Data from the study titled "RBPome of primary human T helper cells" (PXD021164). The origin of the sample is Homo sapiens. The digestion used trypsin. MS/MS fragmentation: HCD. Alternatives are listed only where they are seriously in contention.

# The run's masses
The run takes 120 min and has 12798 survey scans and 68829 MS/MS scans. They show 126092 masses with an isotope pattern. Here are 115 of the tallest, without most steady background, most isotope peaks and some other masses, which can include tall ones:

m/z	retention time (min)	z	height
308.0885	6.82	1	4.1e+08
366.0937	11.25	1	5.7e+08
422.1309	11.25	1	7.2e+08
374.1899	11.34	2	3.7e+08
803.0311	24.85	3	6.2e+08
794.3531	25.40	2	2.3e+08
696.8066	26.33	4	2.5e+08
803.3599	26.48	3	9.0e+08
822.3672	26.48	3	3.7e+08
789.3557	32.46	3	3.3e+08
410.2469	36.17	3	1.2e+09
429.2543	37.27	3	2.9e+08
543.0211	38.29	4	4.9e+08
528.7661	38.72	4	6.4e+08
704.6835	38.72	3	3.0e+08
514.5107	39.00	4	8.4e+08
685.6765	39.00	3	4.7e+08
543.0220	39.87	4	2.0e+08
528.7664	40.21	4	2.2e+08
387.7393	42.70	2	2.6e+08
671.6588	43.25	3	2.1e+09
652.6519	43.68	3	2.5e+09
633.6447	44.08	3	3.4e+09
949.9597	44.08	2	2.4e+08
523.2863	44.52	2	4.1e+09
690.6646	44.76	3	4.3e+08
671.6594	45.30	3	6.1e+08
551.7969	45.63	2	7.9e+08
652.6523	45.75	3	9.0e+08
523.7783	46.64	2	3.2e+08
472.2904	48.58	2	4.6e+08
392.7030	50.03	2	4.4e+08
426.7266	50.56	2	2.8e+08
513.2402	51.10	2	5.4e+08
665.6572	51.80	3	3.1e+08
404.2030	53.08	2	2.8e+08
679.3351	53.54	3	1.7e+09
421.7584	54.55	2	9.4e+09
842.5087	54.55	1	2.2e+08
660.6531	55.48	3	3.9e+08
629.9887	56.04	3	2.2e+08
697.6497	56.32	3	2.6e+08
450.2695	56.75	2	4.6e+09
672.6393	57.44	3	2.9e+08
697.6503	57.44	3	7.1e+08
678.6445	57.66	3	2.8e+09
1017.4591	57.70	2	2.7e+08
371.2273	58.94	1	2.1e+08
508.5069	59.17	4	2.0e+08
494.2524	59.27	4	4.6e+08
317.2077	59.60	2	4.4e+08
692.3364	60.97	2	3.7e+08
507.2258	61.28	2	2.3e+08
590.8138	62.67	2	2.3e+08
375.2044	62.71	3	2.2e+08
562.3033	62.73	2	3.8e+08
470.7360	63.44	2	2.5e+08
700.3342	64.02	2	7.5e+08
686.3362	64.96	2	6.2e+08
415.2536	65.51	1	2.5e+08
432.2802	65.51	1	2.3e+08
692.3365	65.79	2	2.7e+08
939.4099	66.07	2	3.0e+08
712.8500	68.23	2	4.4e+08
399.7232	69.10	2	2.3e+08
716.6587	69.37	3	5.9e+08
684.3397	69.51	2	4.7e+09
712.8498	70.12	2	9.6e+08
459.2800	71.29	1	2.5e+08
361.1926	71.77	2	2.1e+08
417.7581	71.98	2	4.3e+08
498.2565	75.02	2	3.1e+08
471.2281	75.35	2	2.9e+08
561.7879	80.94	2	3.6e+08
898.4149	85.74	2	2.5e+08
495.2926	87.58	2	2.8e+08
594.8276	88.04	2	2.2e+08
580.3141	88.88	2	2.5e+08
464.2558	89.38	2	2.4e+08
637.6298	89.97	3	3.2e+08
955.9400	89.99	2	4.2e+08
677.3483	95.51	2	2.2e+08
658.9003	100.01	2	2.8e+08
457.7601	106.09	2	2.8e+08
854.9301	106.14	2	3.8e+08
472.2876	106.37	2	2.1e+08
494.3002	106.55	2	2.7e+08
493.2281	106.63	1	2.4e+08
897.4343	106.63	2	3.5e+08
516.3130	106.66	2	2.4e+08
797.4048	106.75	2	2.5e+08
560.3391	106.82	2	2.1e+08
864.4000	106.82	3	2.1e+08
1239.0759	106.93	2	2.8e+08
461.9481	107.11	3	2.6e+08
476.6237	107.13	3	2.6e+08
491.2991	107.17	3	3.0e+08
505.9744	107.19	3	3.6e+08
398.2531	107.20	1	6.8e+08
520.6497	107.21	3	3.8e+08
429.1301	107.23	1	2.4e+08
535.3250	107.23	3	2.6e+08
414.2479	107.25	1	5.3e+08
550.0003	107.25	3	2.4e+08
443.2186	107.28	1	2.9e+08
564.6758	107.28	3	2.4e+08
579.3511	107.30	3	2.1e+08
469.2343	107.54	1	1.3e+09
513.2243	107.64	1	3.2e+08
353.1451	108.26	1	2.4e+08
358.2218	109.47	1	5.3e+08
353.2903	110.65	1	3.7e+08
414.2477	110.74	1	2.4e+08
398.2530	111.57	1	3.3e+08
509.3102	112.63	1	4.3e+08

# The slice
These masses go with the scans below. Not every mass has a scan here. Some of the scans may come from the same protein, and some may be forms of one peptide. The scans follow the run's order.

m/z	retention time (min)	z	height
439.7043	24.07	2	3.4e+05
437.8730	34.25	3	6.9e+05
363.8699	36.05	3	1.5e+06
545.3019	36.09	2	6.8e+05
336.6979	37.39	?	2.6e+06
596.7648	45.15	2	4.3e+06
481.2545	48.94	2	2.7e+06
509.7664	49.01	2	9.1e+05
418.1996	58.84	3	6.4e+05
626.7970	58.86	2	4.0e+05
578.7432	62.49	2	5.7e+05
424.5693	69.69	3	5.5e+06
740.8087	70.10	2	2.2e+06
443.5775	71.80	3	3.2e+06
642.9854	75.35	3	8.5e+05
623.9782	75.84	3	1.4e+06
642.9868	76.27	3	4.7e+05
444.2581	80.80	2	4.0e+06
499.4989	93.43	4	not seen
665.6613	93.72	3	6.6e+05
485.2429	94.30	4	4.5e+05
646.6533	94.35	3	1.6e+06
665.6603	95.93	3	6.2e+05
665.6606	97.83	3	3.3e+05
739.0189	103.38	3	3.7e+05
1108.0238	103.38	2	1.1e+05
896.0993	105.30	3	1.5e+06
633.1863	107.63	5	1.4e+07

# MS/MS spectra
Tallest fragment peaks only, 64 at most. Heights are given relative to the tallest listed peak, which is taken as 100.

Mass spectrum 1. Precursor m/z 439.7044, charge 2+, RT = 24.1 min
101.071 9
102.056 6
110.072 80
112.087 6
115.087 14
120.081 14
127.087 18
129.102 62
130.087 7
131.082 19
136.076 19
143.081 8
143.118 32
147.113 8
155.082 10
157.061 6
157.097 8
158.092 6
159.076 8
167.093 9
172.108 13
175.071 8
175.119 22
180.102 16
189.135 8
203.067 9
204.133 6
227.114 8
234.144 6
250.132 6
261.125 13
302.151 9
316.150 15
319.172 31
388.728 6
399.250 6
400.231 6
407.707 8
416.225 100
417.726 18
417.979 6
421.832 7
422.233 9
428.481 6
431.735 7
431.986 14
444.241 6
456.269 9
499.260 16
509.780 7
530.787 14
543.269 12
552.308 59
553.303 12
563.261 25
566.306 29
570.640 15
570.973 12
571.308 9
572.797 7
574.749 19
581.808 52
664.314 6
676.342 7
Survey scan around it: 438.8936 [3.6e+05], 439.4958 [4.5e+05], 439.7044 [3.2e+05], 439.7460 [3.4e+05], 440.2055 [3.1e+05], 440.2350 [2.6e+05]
Annotation: 175.119 y1, 319.172 y3, 416.225 y4, 563.261 y5, 676.342 y6, 203.067 b2, 316.150 b3, 158.092 y1-NH3, 499.260 y5-CH4SO, 175.071 a2, 407.707 p-CH4SO 2+, 112.087 Imm-R-NH3
Leading candidate: SDIM[Oxidation]PSGR
ID confidence: 0.98
Alternatives: none found
Source protein: Pumilio homolog 2 (PUM2, Q8TB72)

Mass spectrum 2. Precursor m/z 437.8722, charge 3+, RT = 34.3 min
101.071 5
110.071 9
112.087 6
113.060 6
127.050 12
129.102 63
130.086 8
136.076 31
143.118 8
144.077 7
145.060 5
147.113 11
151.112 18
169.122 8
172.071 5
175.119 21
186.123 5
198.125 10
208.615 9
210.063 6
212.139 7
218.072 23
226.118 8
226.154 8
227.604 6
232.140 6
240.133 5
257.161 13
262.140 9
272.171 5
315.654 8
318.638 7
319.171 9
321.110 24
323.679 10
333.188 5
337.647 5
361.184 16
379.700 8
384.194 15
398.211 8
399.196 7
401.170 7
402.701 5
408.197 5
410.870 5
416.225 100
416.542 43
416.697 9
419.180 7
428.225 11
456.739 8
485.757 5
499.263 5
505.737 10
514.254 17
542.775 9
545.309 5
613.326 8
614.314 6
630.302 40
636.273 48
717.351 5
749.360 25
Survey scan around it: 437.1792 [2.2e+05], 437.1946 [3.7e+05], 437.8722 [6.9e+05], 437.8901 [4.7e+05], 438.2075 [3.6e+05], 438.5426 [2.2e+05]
Compared with scan 1, the neutral mass is about 433.20 Da heavier. The peaks in common include that scan's y1, y3 and y4. Moved by the same mass: that scan's b2 to 636.273 (b5 here), b3 to 749.360 (b6 here).
Annotation: 175.119 y1, 232.140 y2, 319.171 y3, 416.225 y4, 208.615 y4 2+, 636.273 b5, 318.638 b5 2+, 749.360 b6, 398.211 y4-H2O, 399.196 y4-NH3, 499.263 y5-CH4SO, 416.542 p-CH4SO 3+, 112.087 Imm-R-NH3, 136.076 Imm-Y
Leading candidate: YNRSDIM[Oxidation]PSGR
ID confidence: 0.90
Alternatives: none found
Source protein: Pumilio homolog 2 (PUM2, Q8TB72)

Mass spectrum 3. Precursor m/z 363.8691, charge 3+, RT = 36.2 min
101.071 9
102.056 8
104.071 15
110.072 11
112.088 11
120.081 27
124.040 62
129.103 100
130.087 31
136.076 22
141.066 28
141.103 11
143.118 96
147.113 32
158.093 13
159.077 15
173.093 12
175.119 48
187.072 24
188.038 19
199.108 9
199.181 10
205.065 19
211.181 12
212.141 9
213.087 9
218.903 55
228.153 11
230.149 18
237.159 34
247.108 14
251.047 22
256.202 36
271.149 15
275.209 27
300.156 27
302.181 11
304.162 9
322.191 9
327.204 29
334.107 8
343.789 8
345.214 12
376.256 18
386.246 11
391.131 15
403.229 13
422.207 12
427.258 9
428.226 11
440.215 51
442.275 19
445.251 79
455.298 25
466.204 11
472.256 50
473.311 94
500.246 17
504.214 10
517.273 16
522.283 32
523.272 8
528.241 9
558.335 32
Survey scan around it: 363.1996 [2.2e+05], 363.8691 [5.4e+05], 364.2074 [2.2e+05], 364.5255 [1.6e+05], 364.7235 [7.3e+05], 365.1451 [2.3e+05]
Annotation: 147.113 y1, 275.209 y2, 376.256 y3, 473.311 y4, 237.159 y4 2+, 205.065 b2, 391.131 b4, 504.214 b5, 472.256 b9 2+, 129.103 y1-H2O, 130.087 y1-NH3, 455.298 y4-H2O, 228.153 y4-H2O 2+, 141.066 b2-CH4SO, 440.215 b5-CH4SO, 300.156 int GEL, 327.204 int PTK, 334.107 int M[Oxidation]GE, 102.056 Imm-E
Leading candidate: GM[Oxidation]GELLPTKK
ID confidence: 0.99
Alternatives: none found
Source protein: Pumilio homolog 2 (PUM2, Q8TB72)

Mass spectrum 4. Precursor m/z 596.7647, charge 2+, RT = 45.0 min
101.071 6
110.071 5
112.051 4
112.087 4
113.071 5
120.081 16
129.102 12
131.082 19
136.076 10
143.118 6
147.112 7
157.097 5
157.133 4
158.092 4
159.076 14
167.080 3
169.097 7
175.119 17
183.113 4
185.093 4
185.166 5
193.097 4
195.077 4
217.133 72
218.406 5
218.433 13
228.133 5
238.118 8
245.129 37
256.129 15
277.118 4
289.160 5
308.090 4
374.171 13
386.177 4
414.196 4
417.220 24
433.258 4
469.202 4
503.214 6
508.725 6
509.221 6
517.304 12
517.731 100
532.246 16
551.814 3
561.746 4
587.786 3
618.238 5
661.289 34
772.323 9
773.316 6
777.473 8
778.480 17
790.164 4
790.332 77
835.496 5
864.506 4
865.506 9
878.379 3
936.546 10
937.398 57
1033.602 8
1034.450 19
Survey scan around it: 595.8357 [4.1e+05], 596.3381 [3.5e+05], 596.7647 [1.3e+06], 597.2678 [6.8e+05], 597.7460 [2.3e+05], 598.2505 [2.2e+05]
Annotation: 175.119 y1, 289.160 y2, 417.220 y3, 790.332 y6, 937.398 y7, 469.202 y7 2+, 1034.450 y8, 517.731 y8 2+, 159.076 b2, 256.129 b3, 532.246 b5, 661.289 b6, 158.092 y1-NH3, 772.323 y6-H2O, 773.316 y6-NH3, 508.725 y8-H2O 2+, 509.221 y8-NH3 2+, 238.118 b3-H2O, 131.082 a2, 228.133 a3, 157.097 int SP-CO, 167.080 int SP-H2O, 185.093 int SP, 217.133 int PF-CO, 245.129 int PF, 277.118 int FE, 374.171 int PFE, 503.214 int PFEE, 618.238 int PFEED, 101.071 Imm-Q, 112.087 Imm-R-NH3, 120.081 Imm-F
Leading candidate: ASPFEEDQNR
ID confidence: 0.99
Alternatives: none found
Source protein: Pumilio homolog 2 (PUM2, Q8TB72)

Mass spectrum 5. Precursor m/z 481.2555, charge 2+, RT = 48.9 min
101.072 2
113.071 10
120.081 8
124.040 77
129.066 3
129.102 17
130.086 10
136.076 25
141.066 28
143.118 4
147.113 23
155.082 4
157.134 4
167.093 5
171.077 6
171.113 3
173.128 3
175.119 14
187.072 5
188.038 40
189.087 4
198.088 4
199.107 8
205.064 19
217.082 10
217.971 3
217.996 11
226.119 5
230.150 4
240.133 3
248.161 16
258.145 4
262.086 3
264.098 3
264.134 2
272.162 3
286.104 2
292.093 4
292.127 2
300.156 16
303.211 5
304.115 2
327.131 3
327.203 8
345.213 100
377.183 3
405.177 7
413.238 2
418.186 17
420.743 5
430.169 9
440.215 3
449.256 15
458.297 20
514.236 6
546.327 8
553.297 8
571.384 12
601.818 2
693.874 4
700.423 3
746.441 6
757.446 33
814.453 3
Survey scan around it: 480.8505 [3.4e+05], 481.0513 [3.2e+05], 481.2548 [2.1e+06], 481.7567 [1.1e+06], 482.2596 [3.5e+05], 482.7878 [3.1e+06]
Relative to scan 3, this peptide measures about 128.09 Da lighter. Shared peaks include that scan's b2 and y1. Moved by the same mass: that scan's y3 to 248.161 (y2 here), y4 to 345.213 (y3 here).
Annotation: 147.113 y1, 248.161 y2, 345.213 y3, 458.297 y4, 571.384 y5, 700.423 y6, 757.446 y7, 205.064 b2, 262.086 b3, 129.102 y1-H2O, 130.086 y1-NH3, 230.150 y2-H2O, 327.203 y3-H2O, 141.066 b2-CH4SO, 198.088 b3-CH4SO, 327.131 b4-CH4SO, 440.215 b5-CH4SO, 553.297 b6-CH4SO, 449.256 p-CH4SO 2+, 300.156 int GEL, 413.238 int GELL
Leading candidate: GM[Oxidation]GELLPTK
ID confidence: 0.99
Alternatives: none found
Source protein: Pumilio homolog 2 (PUM2, Q8TB72)

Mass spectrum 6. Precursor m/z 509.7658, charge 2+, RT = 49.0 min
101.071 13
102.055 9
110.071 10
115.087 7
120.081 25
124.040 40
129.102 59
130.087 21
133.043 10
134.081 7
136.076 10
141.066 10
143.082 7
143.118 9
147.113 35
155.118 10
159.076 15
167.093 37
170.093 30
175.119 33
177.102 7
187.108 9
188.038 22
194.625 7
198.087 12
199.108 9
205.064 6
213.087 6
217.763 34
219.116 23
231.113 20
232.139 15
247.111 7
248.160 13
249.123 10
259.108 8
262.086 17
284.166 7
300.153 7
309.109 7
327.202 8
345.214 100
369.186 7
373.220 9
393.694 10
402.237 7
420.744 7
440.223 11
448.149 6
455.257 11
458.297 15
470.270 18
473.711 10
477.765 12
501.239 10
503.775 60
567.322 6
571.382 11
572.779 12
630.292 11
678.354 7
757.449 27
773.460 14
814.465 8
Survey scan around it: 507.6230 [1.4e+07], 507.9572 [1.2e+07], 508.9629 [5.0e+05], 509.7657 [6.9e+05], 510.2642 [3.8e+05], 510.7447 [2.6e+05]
Compared with scan 5, the neutral mass is about 57.02 Da heavier. The peaks in common include that scan's b2, b3, y1, y2, y3, y4 and y5. Moved by the same mass: that scan's y6 to 757.449, y7 to 814.465.
Annotation: 147.113 y1, 248.160 y2, 345.214 y3, 458.297 y4, 571.382 y5, 757.449 y6, 814.465 y7, 205.064 b2, 262.086 b3, 448.149 b4, 129.102 y1-H2O, 130.087 y1-NH3, 327.202 y3-H2O, 141.066 b2-CH4SO, 198.087 b3-CH4SO, 477.765 p-CH4SO 2+
Leading candidate: GM[Oxidation]GE[Carbamidomethyl]LLPTK
ID confidence: 0.70
Alternatives: [Carbamidomethyl]-GM[Oxidation]GELLPTK (0.05)
The doubt is over which residue is modified.
Source protein: Pumilio homolog 2 (PUM2, Q8TB72), if the peptide is right

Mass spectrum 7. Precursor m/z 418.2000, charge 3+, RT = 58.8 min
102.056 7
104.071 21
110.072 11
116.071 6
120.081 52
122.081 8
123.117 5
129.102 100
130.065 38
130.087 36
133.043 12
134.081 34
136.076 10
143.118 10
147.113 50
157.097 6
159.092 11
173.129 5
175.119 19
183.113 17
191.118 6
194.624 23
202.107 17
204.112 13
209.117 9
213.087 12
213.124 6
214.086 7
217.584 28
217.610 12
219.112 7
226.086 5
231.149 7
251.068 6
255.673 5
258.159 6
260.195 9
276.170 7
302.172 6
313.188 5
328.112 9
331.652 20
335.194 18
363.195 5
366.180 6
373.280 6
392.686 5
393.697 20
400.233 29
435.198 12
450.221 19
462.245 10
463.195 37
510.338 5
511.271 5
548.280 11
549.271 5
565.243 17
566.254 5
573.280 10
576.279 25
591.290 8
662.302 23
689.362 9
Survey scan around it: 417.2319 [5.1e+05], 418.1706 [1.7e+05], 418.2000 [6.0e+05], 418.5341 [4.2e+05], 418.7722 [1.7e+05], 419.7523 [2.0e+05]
Annotation: 147.113 y1, 335.194 y3, 450.221 y4, 565.243 y5, 662.302 y6, 331.652 y6 2+, 276.170 b2, 462.245 b3, 591.290 b4, 129.102 y1-H2O, 130.087 y1-NH3, 116.071 y2-NH3 2+, 159.092 y3-H2O 2+, 258.159 b2-H2O, 573.280 b4-H2O, 328.112 int PDD, 463.195 int FWE, 102.056 Imm-E, 120.081 Imm-F
Leading candidate: KFWEPDDSTK
ID confidence: 0.99
Alternatives: none found
Source protein: Pumilio homolog 2 (PUM2, Q8TB72)

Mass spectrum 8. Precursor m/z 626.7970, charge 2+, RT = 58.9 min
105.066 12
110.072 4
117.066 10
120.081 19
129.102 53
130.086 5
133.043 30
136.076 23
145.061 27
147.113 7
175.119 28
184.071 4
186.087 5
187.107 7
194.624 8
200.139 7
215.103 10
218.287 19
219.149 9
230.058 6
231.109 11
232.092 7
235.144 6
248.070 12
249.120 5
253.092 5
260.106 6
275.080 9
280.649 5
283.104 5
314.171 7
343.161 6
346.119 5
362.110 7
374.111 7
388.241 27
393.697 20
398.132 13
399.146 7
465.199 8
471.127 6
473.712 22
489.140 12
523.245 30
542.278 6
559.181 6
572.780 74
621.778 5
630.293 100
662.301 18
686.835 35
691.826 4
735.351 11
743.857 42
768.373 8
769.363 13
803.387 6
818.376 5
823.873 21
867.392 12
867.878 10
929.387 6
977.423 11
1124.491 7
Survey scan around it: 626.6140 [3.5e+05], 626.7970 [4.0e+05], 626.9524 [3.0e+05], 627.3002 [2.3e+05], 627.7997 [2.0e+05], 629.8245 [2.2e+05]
Annotation: 147.113 y1, 662.301 y6, 977.423 y8, 1124.491 y9, 129.102 y1-H2O, 130.086 y1-NH3, 120.081 Imm-F
Leading candidate: KFWEPDDSTK
ID confidence: 0.90
Alternatives: none found
Source protein: Pumilio homolog 2 (PUM2, Q8TB72)

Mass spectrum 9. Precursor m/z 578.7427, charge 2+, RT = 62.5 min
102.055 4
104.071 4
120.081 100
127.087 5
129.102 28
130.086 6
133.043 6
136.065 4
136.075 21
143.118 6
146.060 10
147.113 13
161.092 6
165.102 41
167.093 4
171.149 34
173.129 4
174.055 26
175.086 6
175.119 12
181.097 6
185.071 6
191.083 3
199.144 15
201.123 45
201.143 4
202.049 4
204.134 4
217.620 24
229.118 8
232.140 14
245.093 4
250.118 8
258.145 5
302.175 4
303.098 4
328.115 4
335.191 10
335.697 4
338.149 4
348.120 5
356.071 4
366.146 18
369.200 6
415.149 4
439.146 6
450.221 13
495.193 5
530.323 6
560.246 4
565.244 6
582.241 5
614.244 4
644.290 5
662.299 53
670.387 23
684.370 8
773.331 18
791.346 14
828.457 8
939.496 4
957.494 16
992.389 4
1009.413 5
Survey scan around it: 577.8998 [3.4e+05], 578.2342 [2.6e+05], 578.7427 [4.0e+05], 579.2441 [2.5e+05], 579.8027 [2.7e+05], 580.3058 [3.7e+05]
Relative to scan 7, this peptide measures about 96.11 Da lighter. Shared peaks include scan 7's y1, y3, y4, y5 and y6. Moved by the same mass: scan 7's b3 to 366.146 (b2 here), b4 to 495.193 (b3 here).
Annotation: 147.113 y1, 335.191 y3, 450.221 y4, 565.244 y5, 662.299 y6, 791.346 y7, 1009.413 y8, 366.146 b2, 495.193 b3, 129.102 y1-H2O, 130.086 y1-NH3, 644.290 y6-H2O, 773.331 y7-H2O, 992.389 y8-NH3, 338.149 a2, 328.115 int PDD, 415.149 int PDDS, 102.055 Imm-E, 120.081 Imm-F
Leading candidate: FW[Dioxidation]EPDDSTK
ID confidence: 0.90
Alternatives: none found
Source protein: Pumilio homolog 2 (PUM2, Q8TB72)

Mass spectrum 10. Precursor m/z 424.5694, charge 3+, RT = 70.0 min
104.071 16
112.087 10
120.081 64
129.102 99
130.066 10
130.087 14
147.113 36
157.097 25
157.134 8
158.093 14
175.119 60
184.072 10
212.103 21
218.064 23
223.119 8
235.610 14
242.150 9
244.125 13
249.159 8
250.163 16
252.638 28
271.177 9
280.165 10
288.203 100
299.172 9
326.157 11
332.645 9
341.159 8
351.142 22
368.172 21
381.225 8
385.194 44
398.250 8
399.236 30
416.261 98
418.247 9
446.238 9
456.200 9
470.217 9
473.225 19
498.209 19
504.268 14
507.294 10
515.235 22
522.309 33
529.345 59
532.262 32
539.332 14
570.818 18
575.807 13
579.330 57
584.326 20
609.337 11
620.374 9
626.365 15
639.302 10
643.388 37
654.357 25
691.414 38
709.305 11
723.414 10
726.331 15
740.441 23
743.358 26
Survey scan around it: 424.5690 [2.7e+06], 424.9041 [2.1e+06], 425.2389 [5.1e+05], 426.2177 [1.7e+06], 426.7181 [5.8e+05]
Annotation: 175.119 y1, 288.203 y2, 416.261 y3, 529.345 y4, 643.388 y5, 740.441 y6, 522.309 y8 2+, 579.330 y9 2+, 385.194 b3, 532.262 b4, 743.358 b6, 158.093 y1-NH3, 271.177 y2-NH3, 398.250 y3-H2O, 399.236 y3-NH3, 626.365 y5-NH3, 723.414 y6-NH3, 570.818 y9-NH3 2+, 515.235 b4-NH3, 726.331 b6-NH3, 504.268 a4, 212.103 int PN, 242.150 int LQ, 112.087 Imm-R-NH3, 120.081 Imm-F
Leading candidate: NNRFPNLQLR
ID confidence: 0.99
Alternatives: none found
Source protein: Pumilio homolog 2 (PUM2, Q8TB72)

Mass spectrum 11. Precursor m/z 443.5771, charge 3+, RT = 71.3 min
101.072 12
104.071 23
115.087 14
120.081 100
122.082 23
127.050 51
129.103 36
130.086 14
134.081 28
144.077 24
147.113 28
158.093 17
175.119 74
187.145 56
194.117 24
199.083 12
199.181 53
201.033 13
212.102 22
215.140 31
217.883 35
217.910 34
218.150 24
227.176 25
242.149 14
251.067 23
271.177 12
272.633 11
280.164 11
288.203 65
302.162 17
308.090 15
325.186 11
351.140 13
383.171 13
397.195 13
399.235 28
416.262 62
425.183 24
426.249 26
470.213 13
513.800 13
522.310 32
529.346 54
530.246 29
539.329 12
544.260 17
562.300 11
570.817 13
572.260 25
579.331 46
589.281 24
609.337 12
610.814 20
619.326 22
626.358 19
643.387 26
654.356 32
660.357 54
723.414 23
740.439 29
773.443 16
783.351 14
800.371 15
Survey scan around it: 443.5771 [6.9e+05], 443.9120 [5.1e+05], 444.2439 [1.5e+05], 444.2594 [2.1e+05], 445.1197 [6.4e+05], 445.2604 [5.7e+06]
Against scan 10, the neutral mass is about 57.02 Da heavier. Recurring here: that scan's y1, y2, y3, y4, y5, y6, y8 2+ and y9 2+. Moved by the same mass: that scan's b4 to 589.281.
Annotation: 175.119 y1, 288.203 y2, 416.262 y3, 529.346 y4, 643.387 y5, 740.439 y6, 522.310 y8 2+, 579.331 y9 2+, 589.281 b4, 158.093 y1-NH3, 271.177 y2-NH3, 399.235 y3-NH3, 626.358 y5-NH3, 723.414 y6-NH3, 513.800 y8-NH3 2+, 570.817 y9-NH3 2+, 572.260 b4-NH3, 783.351 b6-NH3, 144.077 a1, 212.102 int PN, 242.149 int LQ, 325.186 int PNL, 101.072 Imm-Q, 120.081 Imm-F
Leading candidate: [Carbamidomethyl]-NNRFPNLQLR
ID confidence: 0.90
Alternatives: none found
Source protein: Pumilio homolog 2 (PUM2, Q8TB72)

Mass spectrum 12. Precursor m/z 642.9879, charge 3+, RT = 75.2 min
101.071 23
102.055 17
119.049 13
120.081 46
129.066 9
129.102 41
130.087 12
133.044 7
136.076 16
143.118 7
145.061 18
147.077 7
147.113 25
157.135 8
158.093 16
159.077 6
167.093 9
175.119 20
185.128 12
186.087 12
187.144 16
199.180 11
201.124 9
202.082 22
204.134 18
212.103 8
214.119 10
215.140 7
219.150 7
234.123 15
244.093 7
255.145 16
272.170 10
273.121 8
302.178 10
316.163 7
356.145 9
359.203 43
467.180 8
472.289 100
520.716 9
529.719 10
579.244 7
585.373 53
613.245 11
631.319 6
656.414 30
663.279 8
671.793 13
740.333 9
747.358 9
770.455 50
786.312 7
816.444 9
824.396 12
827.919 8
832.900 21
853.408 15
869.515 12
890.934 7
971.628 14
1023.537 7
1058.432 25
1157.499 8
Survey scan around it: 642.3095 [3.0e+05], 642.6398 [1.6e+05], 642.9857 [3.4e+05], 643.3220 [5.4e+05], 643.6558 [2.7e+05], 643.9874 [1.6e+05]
Annotation: 175.119 y1, 272.170 y2, 359.203 y3, 472.289 y4, 585.373 y5, 656.414 y6, 770.455 y7, 869.515 y8, 827.919 y15 2+, 145.061 b2, 273.121 b3, 1058.432 b10, 529.719 b10 2+, 1157.499 b11, 671.793 b13 2+, 158.093 y1-NH3, 255.145 y2-NH3, 356.145 b7-NH3 2+, 520.716 b10-H2O 2+, 663.279 b13-NH3 2+, 157.135 int AI-CO, 185.128 int AI, 186.087 int GQ, 201.124 int LS, 202.082 int NS, 214.119 int VN, 101.071 Imm-Q, 102.055 Imm-E, 120.081 Imm-F
Leading candidate: SGQGFH[Carbamidomethyl]GNSEVNAILSPR
ID confidence: 0.50
Alternatives: SGQGFHGNSE[Carbamidomethyl]VNAILSPR (0.15)
The doubt is over which residue is modified.
Source protein: Pumilio homolog 2 (PUM2, Q8TB72), if the peptide is right

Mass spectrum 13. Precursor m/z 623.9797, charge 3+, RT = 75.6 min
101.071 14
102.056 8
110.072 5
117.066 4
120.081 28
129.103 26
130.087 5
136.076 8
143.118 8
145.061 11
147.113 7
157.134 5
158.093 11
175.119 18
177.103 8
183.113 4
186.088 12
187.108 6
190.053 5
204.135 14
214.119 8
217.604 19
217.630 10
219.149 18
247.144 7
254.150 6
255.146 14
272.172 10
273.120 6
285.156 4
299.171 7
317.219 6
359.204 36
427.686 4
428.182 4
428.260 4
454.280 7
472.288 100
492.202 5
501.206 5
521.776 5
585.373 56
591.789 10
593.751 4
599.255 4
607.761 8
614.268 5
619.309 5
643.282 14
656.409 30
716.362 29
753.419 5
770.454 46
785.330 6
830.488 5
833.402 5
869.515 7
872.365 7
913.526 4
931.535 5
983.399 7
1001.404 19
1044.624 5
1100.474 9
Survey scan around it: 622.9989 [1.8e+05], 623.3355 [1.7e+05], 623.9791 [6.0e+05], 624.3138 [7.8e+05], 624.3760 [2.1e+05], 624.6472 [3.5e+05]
Annotation: 175.119 y1, 272.172 y2, 359.204 y3, 472.288 y4, 585.373 y5, 656.409 y6, 770.454 y7, 869.515 y8, 145.061 b2, 273.120 b3, 614.268 b6, 785.330 b8, 872.365 b9, 1001.404 b10, 501.206 b10 2+, 1100.474 b11, 607.761 b12 2+, 643.282 b13 2+, 158.093 y1-NH3, 255.146 y2-NH3, 454.280 y4-H2O, 753.419 y7-NH3, 427.686 b9-H2O 2+, 983.399 b10-H2O, 492.202 b10-H2O 2+, 599.255 b12-NH3 2+, 117.066 a2, 186.088 int GQ, 214.119 int VN, 285.156 int VNA, 299.171 int NAI, 101.071 Imm-Q, 102.056 Imm-E, 110.072 Imm-H, 120.081 Imm-F
Leading candidate: SGQGFHGNSEVNAILSPR
ID confidence: 0.99
Alternatives: none found
Source protein: Pumilio homolog 2 (PUM2, Q8TB72)

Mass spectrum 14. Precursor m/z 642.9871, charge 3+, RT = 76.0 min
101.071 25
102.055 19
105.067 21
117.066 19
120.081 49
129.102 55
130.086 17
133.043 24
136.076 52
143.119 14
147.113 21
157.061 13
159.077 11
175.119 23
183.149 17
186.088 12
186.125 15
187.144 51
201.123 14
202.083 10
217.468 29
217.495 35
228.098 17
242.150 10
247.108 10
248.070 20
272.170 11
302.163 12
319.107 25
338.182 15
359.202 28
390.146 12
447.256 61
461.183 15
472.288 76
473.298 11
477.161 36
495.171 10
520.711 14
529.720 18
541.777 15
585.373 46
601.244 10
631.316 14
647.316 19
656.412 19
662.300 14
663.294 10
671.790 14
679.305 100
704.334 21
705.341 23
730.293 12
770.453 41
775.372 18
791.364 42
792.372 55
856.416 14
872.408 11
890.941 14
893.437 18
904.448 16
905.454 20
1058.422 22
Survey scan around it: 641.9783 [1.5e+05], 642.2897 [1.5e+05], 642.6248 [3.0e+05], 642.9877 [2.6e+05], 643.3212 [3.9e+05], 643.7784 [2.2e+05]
Against scan 13, this peptide measures about 57.02 Da heavier. Recurring here: that scan's y1, y2, y3, y4, y5, y6 and y7. Moved by the same mass, divided by the ion's charge: that scan's b2 to 202.083, b10 to 1058.422, b10 2+ to 529.720, b13 2+ to 671.790.
Annotation: 175.119 y1, 272.170 y2, 359.202 y3, 472.288 y4, 585.373 y5, 656.412 y6, 770.453 y7, 202.083 b2, 1058.422 b10, 529.720 b10 2+, 671.790 b13 2+, 520.711 b10-H2O 2+, 117.066 a1, 101.071 Imm-Q, 102.055 Imm-E, 120.081 Imm-F
Leading candidate: [Carbamidomethyl]-SGQGFHGNSEVNAILSPR
ID confidence: 0.50
Alternatives: SGQGFH[Carbamidomethyl]GNSEVNAILSPR (0.15)
The doubt is over which residue is modified.
Source protein: Pumilio homolog 2 (PUM2, Q8TB72), if the peptide is right

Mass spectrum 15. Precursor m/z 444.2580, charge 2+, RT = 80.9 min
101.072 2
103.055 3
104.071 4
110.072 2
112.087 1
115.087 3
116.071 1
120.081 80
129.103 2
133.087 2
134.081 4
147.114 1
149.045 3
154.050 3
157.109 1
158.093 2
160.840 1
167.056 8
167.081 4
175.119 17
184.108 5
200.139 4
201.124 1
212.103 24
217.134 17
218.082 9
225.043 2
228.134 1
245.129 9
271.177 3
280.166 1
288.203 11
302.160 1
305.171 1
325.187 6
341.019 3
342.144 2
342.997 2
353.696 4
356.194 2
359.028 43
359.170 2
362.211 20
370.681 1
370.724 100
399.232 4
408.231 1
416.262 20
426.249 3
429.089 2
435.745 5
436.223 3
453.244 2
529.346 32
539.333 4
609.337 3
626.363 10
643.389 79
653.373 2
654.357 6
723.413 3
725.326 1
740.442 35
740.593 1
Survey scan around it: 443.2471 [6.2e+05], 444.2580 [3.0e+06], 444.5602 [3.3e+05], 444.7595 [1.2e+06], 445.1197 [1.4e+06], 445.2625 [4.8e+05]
Compared with scan 10, the neutral mass is about 384.18 Da lighter. Shared peaks include that scan's y1, y2, y3, y4, y5 and y6. Shifted by that mass: scan 10's b6 to 359.170 (b3 here).
Annotation: 175.119 y1, 288.203 y2, 416.262 y3, 529.346 y4, 643.389 y5, 740.442 y6, 370.724 y6 2+, 245.129 b2, 359.170 b3, 157.109 y1-H2O, 158.093 y1-NH3, 271.177 y2-NH3, 399.232 y3-NH3, 626.363 y5-NH3, 723.413 y6-NH3, 362.211 y6-NH3 2+, 342.144 b3-NH3, 217.134 a2, 435.745 p-NH3 2+, 184.108 int PN-CO, 200.139 int NL-CO, 212.103 int PN, 228.134 int NL, 325.187 int PNL, 356.194 int NLQ, 453.244 int PNLQ, 101.072 Imm-Q, 112.087 Imm-R-NH3, 120.081 Imm-F
Leading candidate: FPNLQLR
ID confidence: 0.99
Alternatives: none found
Source protein: Pumilio homolog 2 (PUM2, Q8TB72)

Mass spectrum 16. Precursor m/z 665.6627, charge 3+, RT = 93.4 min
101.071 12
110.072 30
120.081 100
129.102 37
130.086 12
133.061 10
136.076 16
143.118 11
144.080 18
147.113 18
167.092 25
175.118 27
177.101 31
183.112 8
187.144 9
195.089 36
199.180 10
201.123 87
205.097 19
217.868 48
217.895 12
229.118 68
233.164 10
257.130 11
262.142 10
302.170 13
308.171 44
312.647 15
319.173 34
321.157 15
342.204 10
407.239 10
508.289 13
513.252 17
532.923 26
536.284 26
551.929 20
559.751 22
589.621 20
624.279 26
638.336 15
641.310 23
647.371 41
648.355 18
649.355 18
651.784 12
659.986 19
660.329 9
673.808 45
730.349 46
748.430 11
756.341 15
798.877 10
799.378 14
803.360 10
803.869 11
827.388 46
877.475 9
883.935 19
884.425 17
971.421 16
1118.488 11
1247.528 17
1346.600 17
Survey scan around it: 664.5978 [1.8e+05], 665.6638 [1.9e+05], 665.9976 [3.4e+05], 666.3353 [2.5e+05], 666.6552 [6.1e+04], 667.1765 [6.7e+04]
Annotation: 175.118 y1, 319.173 y3, 513.252 y4, 257.130 y4 2+, 641.310 y5, 321.157 y5 2+, 756.341 y6, 971.421 y8, 1118.488 y9, 559.751 y9 2+, 1247.528 y10, 624.279 y10 2+, 1346.600 y11, 673.808 y11 2+, 730.349 y12 2+, 798.877 y13 2+, 827.388 y14 2+, 551.929 y14 3+, 883.935 y15 2+, 589.621 y15 3+, 229.118 b2, 342.204 b3, 536.284 b5, 649.355 b6, 748.430 b7, 877.475 b8, 312.647 y5-NH3 2+, 201.123 a2, 508.289 a5, 659.986 p-NH3 3+, 308.171 int IGH, 407.239 int GHIV, 101.071 Imm-Q, 110.072 Imm-H, 120.081 Imm-F, 799.378 y13 2+ iso1
Leading candidate: DLIGHIVEFSQDQH[Carbamidomethyl]GSR
ID confidence: 0.75
Alternatives: none found
Source protein: Pumilio homolog 2 (PUM2, Q8TB72), if the peptide is right

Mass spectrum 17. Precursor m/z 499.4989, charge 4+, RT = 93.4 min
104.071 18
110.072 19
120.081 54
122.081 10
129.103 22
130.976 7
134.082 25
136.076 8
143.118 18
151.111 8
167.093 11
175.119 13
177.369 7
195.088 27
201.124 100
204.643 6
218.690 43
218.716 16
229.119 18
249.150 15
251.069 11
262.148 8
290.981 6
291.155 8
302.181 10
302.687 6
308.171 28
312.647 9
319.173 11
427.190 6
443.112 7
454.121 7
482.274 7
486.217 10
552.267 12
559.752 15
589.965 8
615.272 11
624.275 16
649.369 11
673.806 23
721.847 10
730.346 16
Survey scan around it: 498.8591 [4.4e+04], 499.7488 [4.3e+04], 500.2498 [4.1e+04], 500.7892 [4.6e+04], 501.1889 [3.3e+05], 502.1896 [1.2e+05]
Annotation: 175.119 y1, 262.148 y2, 319.173 y3, 486.217 y8 2+, 559.752 y9 2+, 624.275 y10 2+, 673.806 y11 2+, 730.346 y12 2+, 229.119 b2, 649.369 b6, 312.647 y5-NH3 2+, 615.272 y10-H2O 2+, 721.847 y12-NH3 2+, 201.124 a2, 167.093 int GH-CO, 195.088 int GH, 308.171 int IGH, 110.072 Imm-H, 120.081 Imm-F
Leading candidate: DLIGHIVEFSQDQH[Carbamidomethyl]GSR
ID confidence: 0.60
Alternatives: DLIGHIVEFSQD[Carbamidomethyl]QHGSR (0.15)
The doubt is over which residue is modified.
Source protein: Pumilio homolog 2 (PUM2, Q8TB72), if the peptide is right

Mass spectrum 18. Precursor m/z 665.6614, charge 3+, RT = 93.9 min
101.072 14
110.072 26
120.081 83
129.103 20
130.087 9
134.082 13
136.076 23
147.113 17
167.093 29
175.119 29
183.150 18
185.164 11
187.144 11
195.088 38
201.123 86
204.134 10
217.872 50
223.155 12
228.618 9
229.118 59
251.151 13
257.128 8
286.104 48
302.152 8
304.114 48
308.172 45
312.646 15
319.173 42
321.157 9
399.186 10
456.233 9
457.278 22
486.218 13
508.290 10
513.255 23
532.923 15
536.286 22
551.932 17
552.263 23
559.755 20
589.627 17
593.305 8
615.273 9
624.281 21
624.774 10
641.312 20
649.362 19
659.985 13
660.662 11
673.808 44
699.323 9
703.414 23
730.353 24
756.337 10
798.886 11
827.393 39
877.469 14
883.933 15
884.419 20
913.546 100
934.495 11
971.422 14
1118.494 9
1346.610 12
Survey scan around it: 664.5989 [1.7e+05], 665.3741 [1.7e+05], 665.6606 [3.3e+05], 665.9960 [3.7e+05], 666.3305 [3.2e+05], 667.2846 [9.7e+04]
Annotation: 175.119 y1, 319.173 y3, 513.255 y4, 257.128 y4 2+, 641.312 y5, 321.157 y5 2+, 756.337 y6, 971.422 y8, 486.218 y8 2+, 1118.494 y9, 559.755 y9 2+, 624.281 y10 2+, 1346.610 y11, 673.808 y11 2+, 730.353 y12 2+, 798.886 y13 2+, 827.393 y14 2+, 551.932 y14 3+, 883.933 y15 2+, 589.627 y15 3+, 229.118 b2, 536.286 b5, 649.362 b6, 877.469 b8, 312.646 y5-NH3 2+, 615.273 y10-H2O 2+, 201.123 a2, 508.290 a5, 659.985 p-NH3 3+, 167.093 int GH-CO, 195.088 int GH, 223.155 int HI-CO, 251.151 int HI, 308.172 int IGH, 101.072 Imm-Q, 110.072 Imm-H, 120.081 Imm-F, 552.263 y14 3+ iso1
Leading candidate: DLIGHIVEFSQDQH[Carbamidomethyl]GSR
ID confidence: 0.75
Alternatives: none found
Source protein: Pumilio homolog 2 (PUM2, Q8TB72), if the peptide is right

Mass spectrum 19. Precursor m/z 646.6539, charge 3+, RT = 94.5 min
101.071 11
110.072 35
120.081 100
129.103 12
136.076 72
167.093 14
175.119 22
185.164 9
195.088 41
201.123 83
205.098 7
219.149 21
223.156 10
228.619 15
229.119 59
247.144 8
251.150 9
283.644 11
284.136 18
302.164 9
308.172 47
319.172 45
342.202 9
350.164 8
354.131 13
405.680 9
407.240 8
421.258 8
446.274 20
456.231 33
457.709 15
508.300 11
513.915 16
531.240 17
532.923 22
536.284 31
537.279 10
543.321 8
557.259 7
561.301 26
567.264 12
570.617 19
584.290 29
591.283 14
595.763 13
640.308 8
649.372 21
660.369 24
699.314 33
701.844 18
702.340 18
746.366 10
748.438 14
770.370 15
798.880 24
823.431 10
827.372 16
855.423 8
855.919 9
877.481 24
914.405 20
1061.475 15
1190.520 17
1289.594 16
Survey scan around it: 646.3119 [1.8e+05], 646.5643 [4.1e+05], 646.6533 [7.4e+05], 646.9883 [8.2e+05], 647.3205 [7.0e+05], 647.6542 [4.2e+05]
Annotation: 175.119 y1, 319.172 y3, 456.231 y4, 228.619 y4 2+, 584.290 y5, 699.314 y6, 350.164 y6 2+, 827.372 y7, 914.405 y8, 457.709 y8 2+, 1061.475 y9, 531.240 y9 2+, 1190.520 y10, 595.763 y10 2+, 1289.594 y11, 701.844 y12 2+, 770.370 y13 2+, 798.880 y14 2+, 532.923 y14 3+, 855.423 y15 2+, 570.617 y15 3+, 229.119 b2, 342.202 b3, 536.284 b5, 649.372 b6, 748.438 b7, 877.481 b8, 567.264 y5-NH3, 283.644 y5-H2O 2+, 284.136 y5-NH3 2+, 405.680 y7-NH3 2+, 201.123 a2, 167.093 int GH-CO, 195.088 int GH, 223.156 int HI-CO, 251.150 int HI, 308.172 int IGH, 407.240 int GHIV, 421.258 int LIGH, 101.071 Imm-Q, 110.072 Imm-H, 120.081 Imm-F, 702.340 y12 2+ iso1, 855.919 y15 2+ iso1
Leading candidate: DLIGHIVEFSQDQHGSR
ID confidence: 0.99
Alternatives: none found
Source protein: Pumilio homolog 2 (PUM2, Q8TB72)

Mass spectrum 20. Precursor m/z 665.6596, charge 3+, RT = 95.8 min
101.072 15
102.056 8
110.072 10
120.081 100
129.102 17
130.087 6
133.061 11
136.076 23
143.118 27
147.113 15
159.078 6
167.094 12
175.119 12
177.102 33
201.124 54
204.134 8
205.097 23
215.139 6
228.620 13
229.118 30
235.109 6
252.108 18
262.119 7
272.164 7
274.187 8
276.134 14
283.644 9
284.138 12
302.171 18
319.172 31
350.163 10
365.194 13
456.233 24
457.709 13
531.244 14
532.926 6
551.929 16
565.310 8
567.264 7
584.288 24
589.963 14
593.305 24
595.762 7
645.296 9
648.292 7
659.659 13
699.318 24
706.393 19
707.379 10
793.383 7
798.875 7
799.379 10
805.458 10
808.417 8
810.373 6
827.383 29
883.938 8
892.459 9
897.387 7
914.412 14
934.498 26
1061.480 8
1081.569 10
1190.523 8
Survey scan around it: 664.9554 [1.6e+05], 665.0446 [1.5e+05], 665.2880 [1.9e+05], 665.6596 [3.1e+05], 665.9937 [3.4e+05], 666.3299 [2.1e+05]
Relative to scan 19, the neutral mass is about 57.02 Da heavier. The peaks in common include scan 19's y6 2+, y7, y8, y8 2+, y9, y9 2+, y10 and y10 2+. Shifted by that mass, divided by the ion's charge: that scan's b5 to 593.305, b6 to 706.393, b7 to 805.458, b8 to 934.498, y13 2+ to 798.875.
Annotation: 175.119 y1, 319.172 y3, 456.233 y4, 228.620 y4 2+, 584.288 y5, 699.318 y6, 350.163 y6 2+, 827.383 y7, 914.412 y8, 457.709 y8 2+, 1061.480 y9, 531.244 y9 2+, 1190.523 y10, 595.762 y10 2+, 645.296 y11 2+, 798.875 y13 2+, 551.929 y14 3+, 883.938 y15 2+, 229.118 b2, 593.305 b5, 706.393 b6, 805.458 b7, 934.498 b8, 1081.569 b9, 567.264 y5-NH3, 283.644 y5-H2O 2+, 284.138 y5-NH3 2+, 897.387 y8-NH3, 201.124 a2, 565.310 a5, 659.659 p-H2O 3+, 235.109 int FS, 252.108 int GH[Carbamidomethyl], 365.194 int IGH[Carbamidomethyl], 101.072 Imm-Q, 102.056 Imm-E, 110.072 Imm-H, 120.081 Imm-F, 799.379 y13 2+ iso1
Leading candidate: DLIGH[Carbamidomethyl]IVEFSQDQHGSR
ID confidence: 0.70
Alternatives: none found
Source protein: Pumilio homolog 2 (PUM2, Q8TB72), if the peptide is right

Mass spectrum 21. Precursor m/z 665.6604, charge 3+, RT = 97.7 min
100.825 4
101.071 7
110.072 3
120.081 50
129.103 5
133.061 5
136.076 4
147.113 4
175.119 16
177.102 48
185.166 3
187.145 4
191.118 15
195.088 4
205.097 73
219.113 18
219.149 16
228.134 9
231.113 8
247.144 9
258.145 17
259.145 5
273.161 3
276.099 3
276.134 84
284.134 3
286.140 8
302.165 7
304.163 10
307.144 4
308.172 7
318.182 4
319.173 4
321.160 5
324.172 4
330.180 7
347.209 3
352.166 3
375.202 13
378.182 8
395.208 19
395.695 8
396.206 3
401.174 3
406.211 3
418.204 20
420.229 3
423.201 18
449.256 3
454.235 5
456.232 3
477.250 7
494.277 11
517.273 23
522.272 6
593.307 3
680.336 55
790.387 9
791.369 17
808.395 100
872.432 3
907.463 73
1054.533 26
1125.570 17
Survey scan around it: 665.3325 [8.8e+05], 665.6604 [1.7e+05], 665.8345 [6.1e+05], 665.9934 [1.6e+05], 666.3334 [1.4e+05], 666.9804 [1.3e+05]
Annotation: no ion series assigned
Leading candidate: none found

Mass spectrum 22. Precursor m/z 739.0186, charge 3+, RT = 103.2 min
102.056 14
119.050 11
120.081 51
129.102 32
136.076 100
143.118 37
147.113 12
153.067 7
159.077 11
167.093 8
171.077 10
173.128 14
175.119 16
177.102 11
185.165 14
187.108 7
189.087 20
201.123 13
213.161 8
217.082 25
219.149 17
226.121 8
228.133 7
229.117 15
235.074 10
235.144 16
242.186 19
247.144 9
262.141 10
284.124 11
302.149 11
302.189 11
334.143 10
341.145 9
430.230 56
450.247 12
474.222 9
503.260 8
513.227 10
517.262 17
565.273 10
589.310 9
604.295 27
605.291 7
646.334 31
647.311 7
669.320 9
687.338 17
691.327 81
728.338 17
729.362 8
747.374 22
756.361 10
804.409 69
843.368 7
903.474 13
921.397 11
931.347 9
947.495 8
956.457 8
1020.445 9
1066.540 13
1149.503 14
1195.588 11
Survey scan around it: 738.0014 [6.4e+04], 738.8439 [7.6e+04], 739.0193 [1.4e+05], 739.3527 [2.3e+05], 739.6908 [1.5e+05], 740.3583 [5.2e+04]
Annotation: 147.113 y1, 262.141 y2, 167.093 y3 2+, 430.230 y4, 517.262 y5, 604.295 y6, 691.327 y7, 804.409 y8, 903.474 y9, 1066.540 y10, 1195.588 y11, 956.457 y19 2+, 217.082 b2, 687.338 b8, 921.397 b10, 1149.503 b12, 129.102 y1-H2O, 513.227 b6-H2O, 669.320 b8-H2O, 756.361 b9-H2O, 189.087 a2, 173.128 int LS-CO, 185.165 int VL-CO, 187.108 int VS, 201.123 int LS, 213.161 int VL, 228.133 int GGL, 229.117 int VE, 235.074 int SM[Oxidation], 284.124 int PAD, 334.143 int VSM[Oxidation], 102.056 Imm-E, 136.076 Imm-Y
Leading candidate: SESGGLGVSM[Oxidation]VEYVLSSSPADK
ID confidence: 0.99
Alternatives: none found
Source protein: Pumilio homolog 2 (PUM2, Q8TB72)

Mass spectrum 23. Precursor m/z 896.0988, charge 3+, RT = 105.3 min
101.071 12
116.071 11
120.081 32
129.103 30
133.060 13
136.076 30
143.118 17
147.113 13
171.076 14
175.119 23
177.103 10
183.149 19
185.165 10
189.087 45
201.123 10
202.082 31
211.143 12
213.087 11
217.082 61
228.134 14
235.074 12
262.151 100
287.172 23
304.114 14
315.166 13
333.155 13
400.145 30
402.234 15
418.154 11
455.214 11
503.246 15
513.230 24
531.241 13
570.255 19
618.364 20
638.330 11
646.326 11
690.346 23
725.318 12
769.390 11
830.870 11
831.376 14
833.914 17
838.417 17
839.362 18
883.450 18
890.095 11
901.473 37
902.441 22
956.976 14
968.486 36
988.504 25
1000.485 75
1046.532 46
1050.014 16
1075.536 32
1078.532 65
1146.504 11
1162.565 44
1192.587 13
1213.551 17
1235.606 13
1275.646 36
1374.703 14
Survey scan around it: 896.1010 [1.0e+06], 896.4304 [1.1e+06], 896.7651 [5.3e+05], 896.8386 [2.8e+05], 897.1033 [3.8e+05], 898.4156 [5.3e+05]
Relative to scan 22, this peptide measures about 471.24 Da heavier. The peaks in common include that scan's b2. Shifted by that mass: that scan's y4 to 901.473 (y8 here), y5 to 988.504 (y9 here), y6 to 1075.536 (y10 here), y7 to 1162.565 (y11 here), y8 to 1275.646 (y12 here).
Annotation: 175.119 y1, 262.151 y2, 901.473 y8, 988.504 y9, 1075.536 y10, 1162.565 y11, 1275.646 y12, 638.330 y12 2+, 769.390 y14 2+, 833.914 y15 2+, 883.450 y16 2+, 956.976 y17 2+, 1000.485 y18 2+, 1050.014 y19 2+, 1078.532 y20 2+, 1235.606 y24 2+, 217.082 b2, 304.114 b3, 418.154 b5, 531.241 b6, 968.486 y18-CH4SO 2+, 1046.532 y20-CH4SO 2+, 400.145 b5-H2O, 513.230 b6-H2O, 570.255 b7-H2O, 189.087 a2, 503.246 a6, 890.095 p-H2O 3+, 201.123 int LS, 202.082 int SGG, 228.134 int GGL, 235.074 int SM[Oxidation], 315.166 int ADK, 136.076 Imm-Y
Leading candidate: SESGGLGVSM[Oxidation]VEYVLSSSPADKLDSR
ID confidence: 0.99
Alternatives: none found
Source protein: Pumilio homolog 2 (PUM2, Q8TB72)

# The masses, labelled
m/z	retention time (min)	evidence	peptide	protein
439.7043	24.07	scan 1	SDIM[Oxidation]PSGR	PUM2
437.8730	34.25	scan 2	YNRSDIM[Oxidation]PSGR	PUM2
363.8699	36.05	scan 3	GM[Oxidation]GELLPTKK	PUM2
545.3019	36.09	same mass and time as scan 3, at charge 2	GM[Oxidation]GELLPTKK	PUM2
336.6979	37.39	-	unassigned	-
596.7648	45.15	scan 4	ASPFEEDQNR	PUM2
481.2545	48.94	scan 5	GM[Oxidation]GELLPTK	PUM2
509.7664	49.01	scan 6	GM[Oxidation]GE[Carbamidomethyl]LLPTK (uncertain)	PUM2, if the peptide is right
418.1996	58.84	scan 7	KFWEPDDSTK	PUM2
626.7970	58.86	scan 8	KFWEPDDSTK	PUM2
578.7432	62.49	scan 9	FW[Dioxidation]EPDDSTK	PUM2
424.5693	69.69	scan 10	NNRFPNLQLR	PUM2
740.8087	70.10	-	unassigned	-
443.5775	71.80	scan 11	[Carbamidomethyl]-NNRFPNLQLR	PUM2
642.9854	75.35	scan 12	SGQGFH[Carbamidomethyl]GNSEVNAILSPR (uncertain)	PUM2, if the peptide is right
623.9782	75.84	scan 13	SGQGFHGNSEVNAILSPR	PUM2
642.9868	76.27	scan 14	[Carbamidomethyl]-SGQGFHGNSEVNAILSPR (uncertain)	PUM2, if the peptide is right
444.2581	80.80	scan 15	FPNLQLR	PUM2
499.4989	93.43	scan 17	DLIGHIVEFSQDQH[Carbamidomethyl]GSR (uncertain)	PUM2, if the peptide is right
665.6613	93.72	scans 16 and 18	DLIGHIVEFSQDQH[Carbamidomethyl]GSR (uncertain)	PUM2, if the peptide is right
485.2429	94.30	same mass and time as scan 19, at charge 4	DLIGHIVEFSQDQHGSR	PUM2
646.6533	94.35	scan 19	DLIGHIVEFSQDQHGSR	PUM2
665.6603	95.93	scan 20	DLIGH[Carbamidomethyl]IVEFSQDQHGSR (uncertain)	PUM2, if the peptide is right
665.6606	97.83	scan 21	unassigned	-
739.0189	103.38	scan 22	SESGGLGVSM[Oxidation]VEYVLSSSPADK	PUM2
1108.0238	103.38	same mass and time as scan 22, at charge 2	SESGGLGVSM[Oxidation]VEYVLSSSPADK	PUM2
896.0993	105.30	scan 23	SESGGLGVSM[Oxidation]VEYVLSSSPADKLDSR	PUM2
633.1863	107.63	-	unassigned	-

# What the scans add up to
- Scans 1, 2, 3, 4, 5, 7, 8, 9, 10, 11, 13, 15, 19, 22 and 23: 13 peptides of Pumilio homolog 2 (PUM2, Q8TB72). These scans cover residues 14-32, 67-110, 135-144, 697-707 and 716-742 of its 1066 residues. Scans 6, 12, 14, 16, 17, 18 and 20 may belong here too.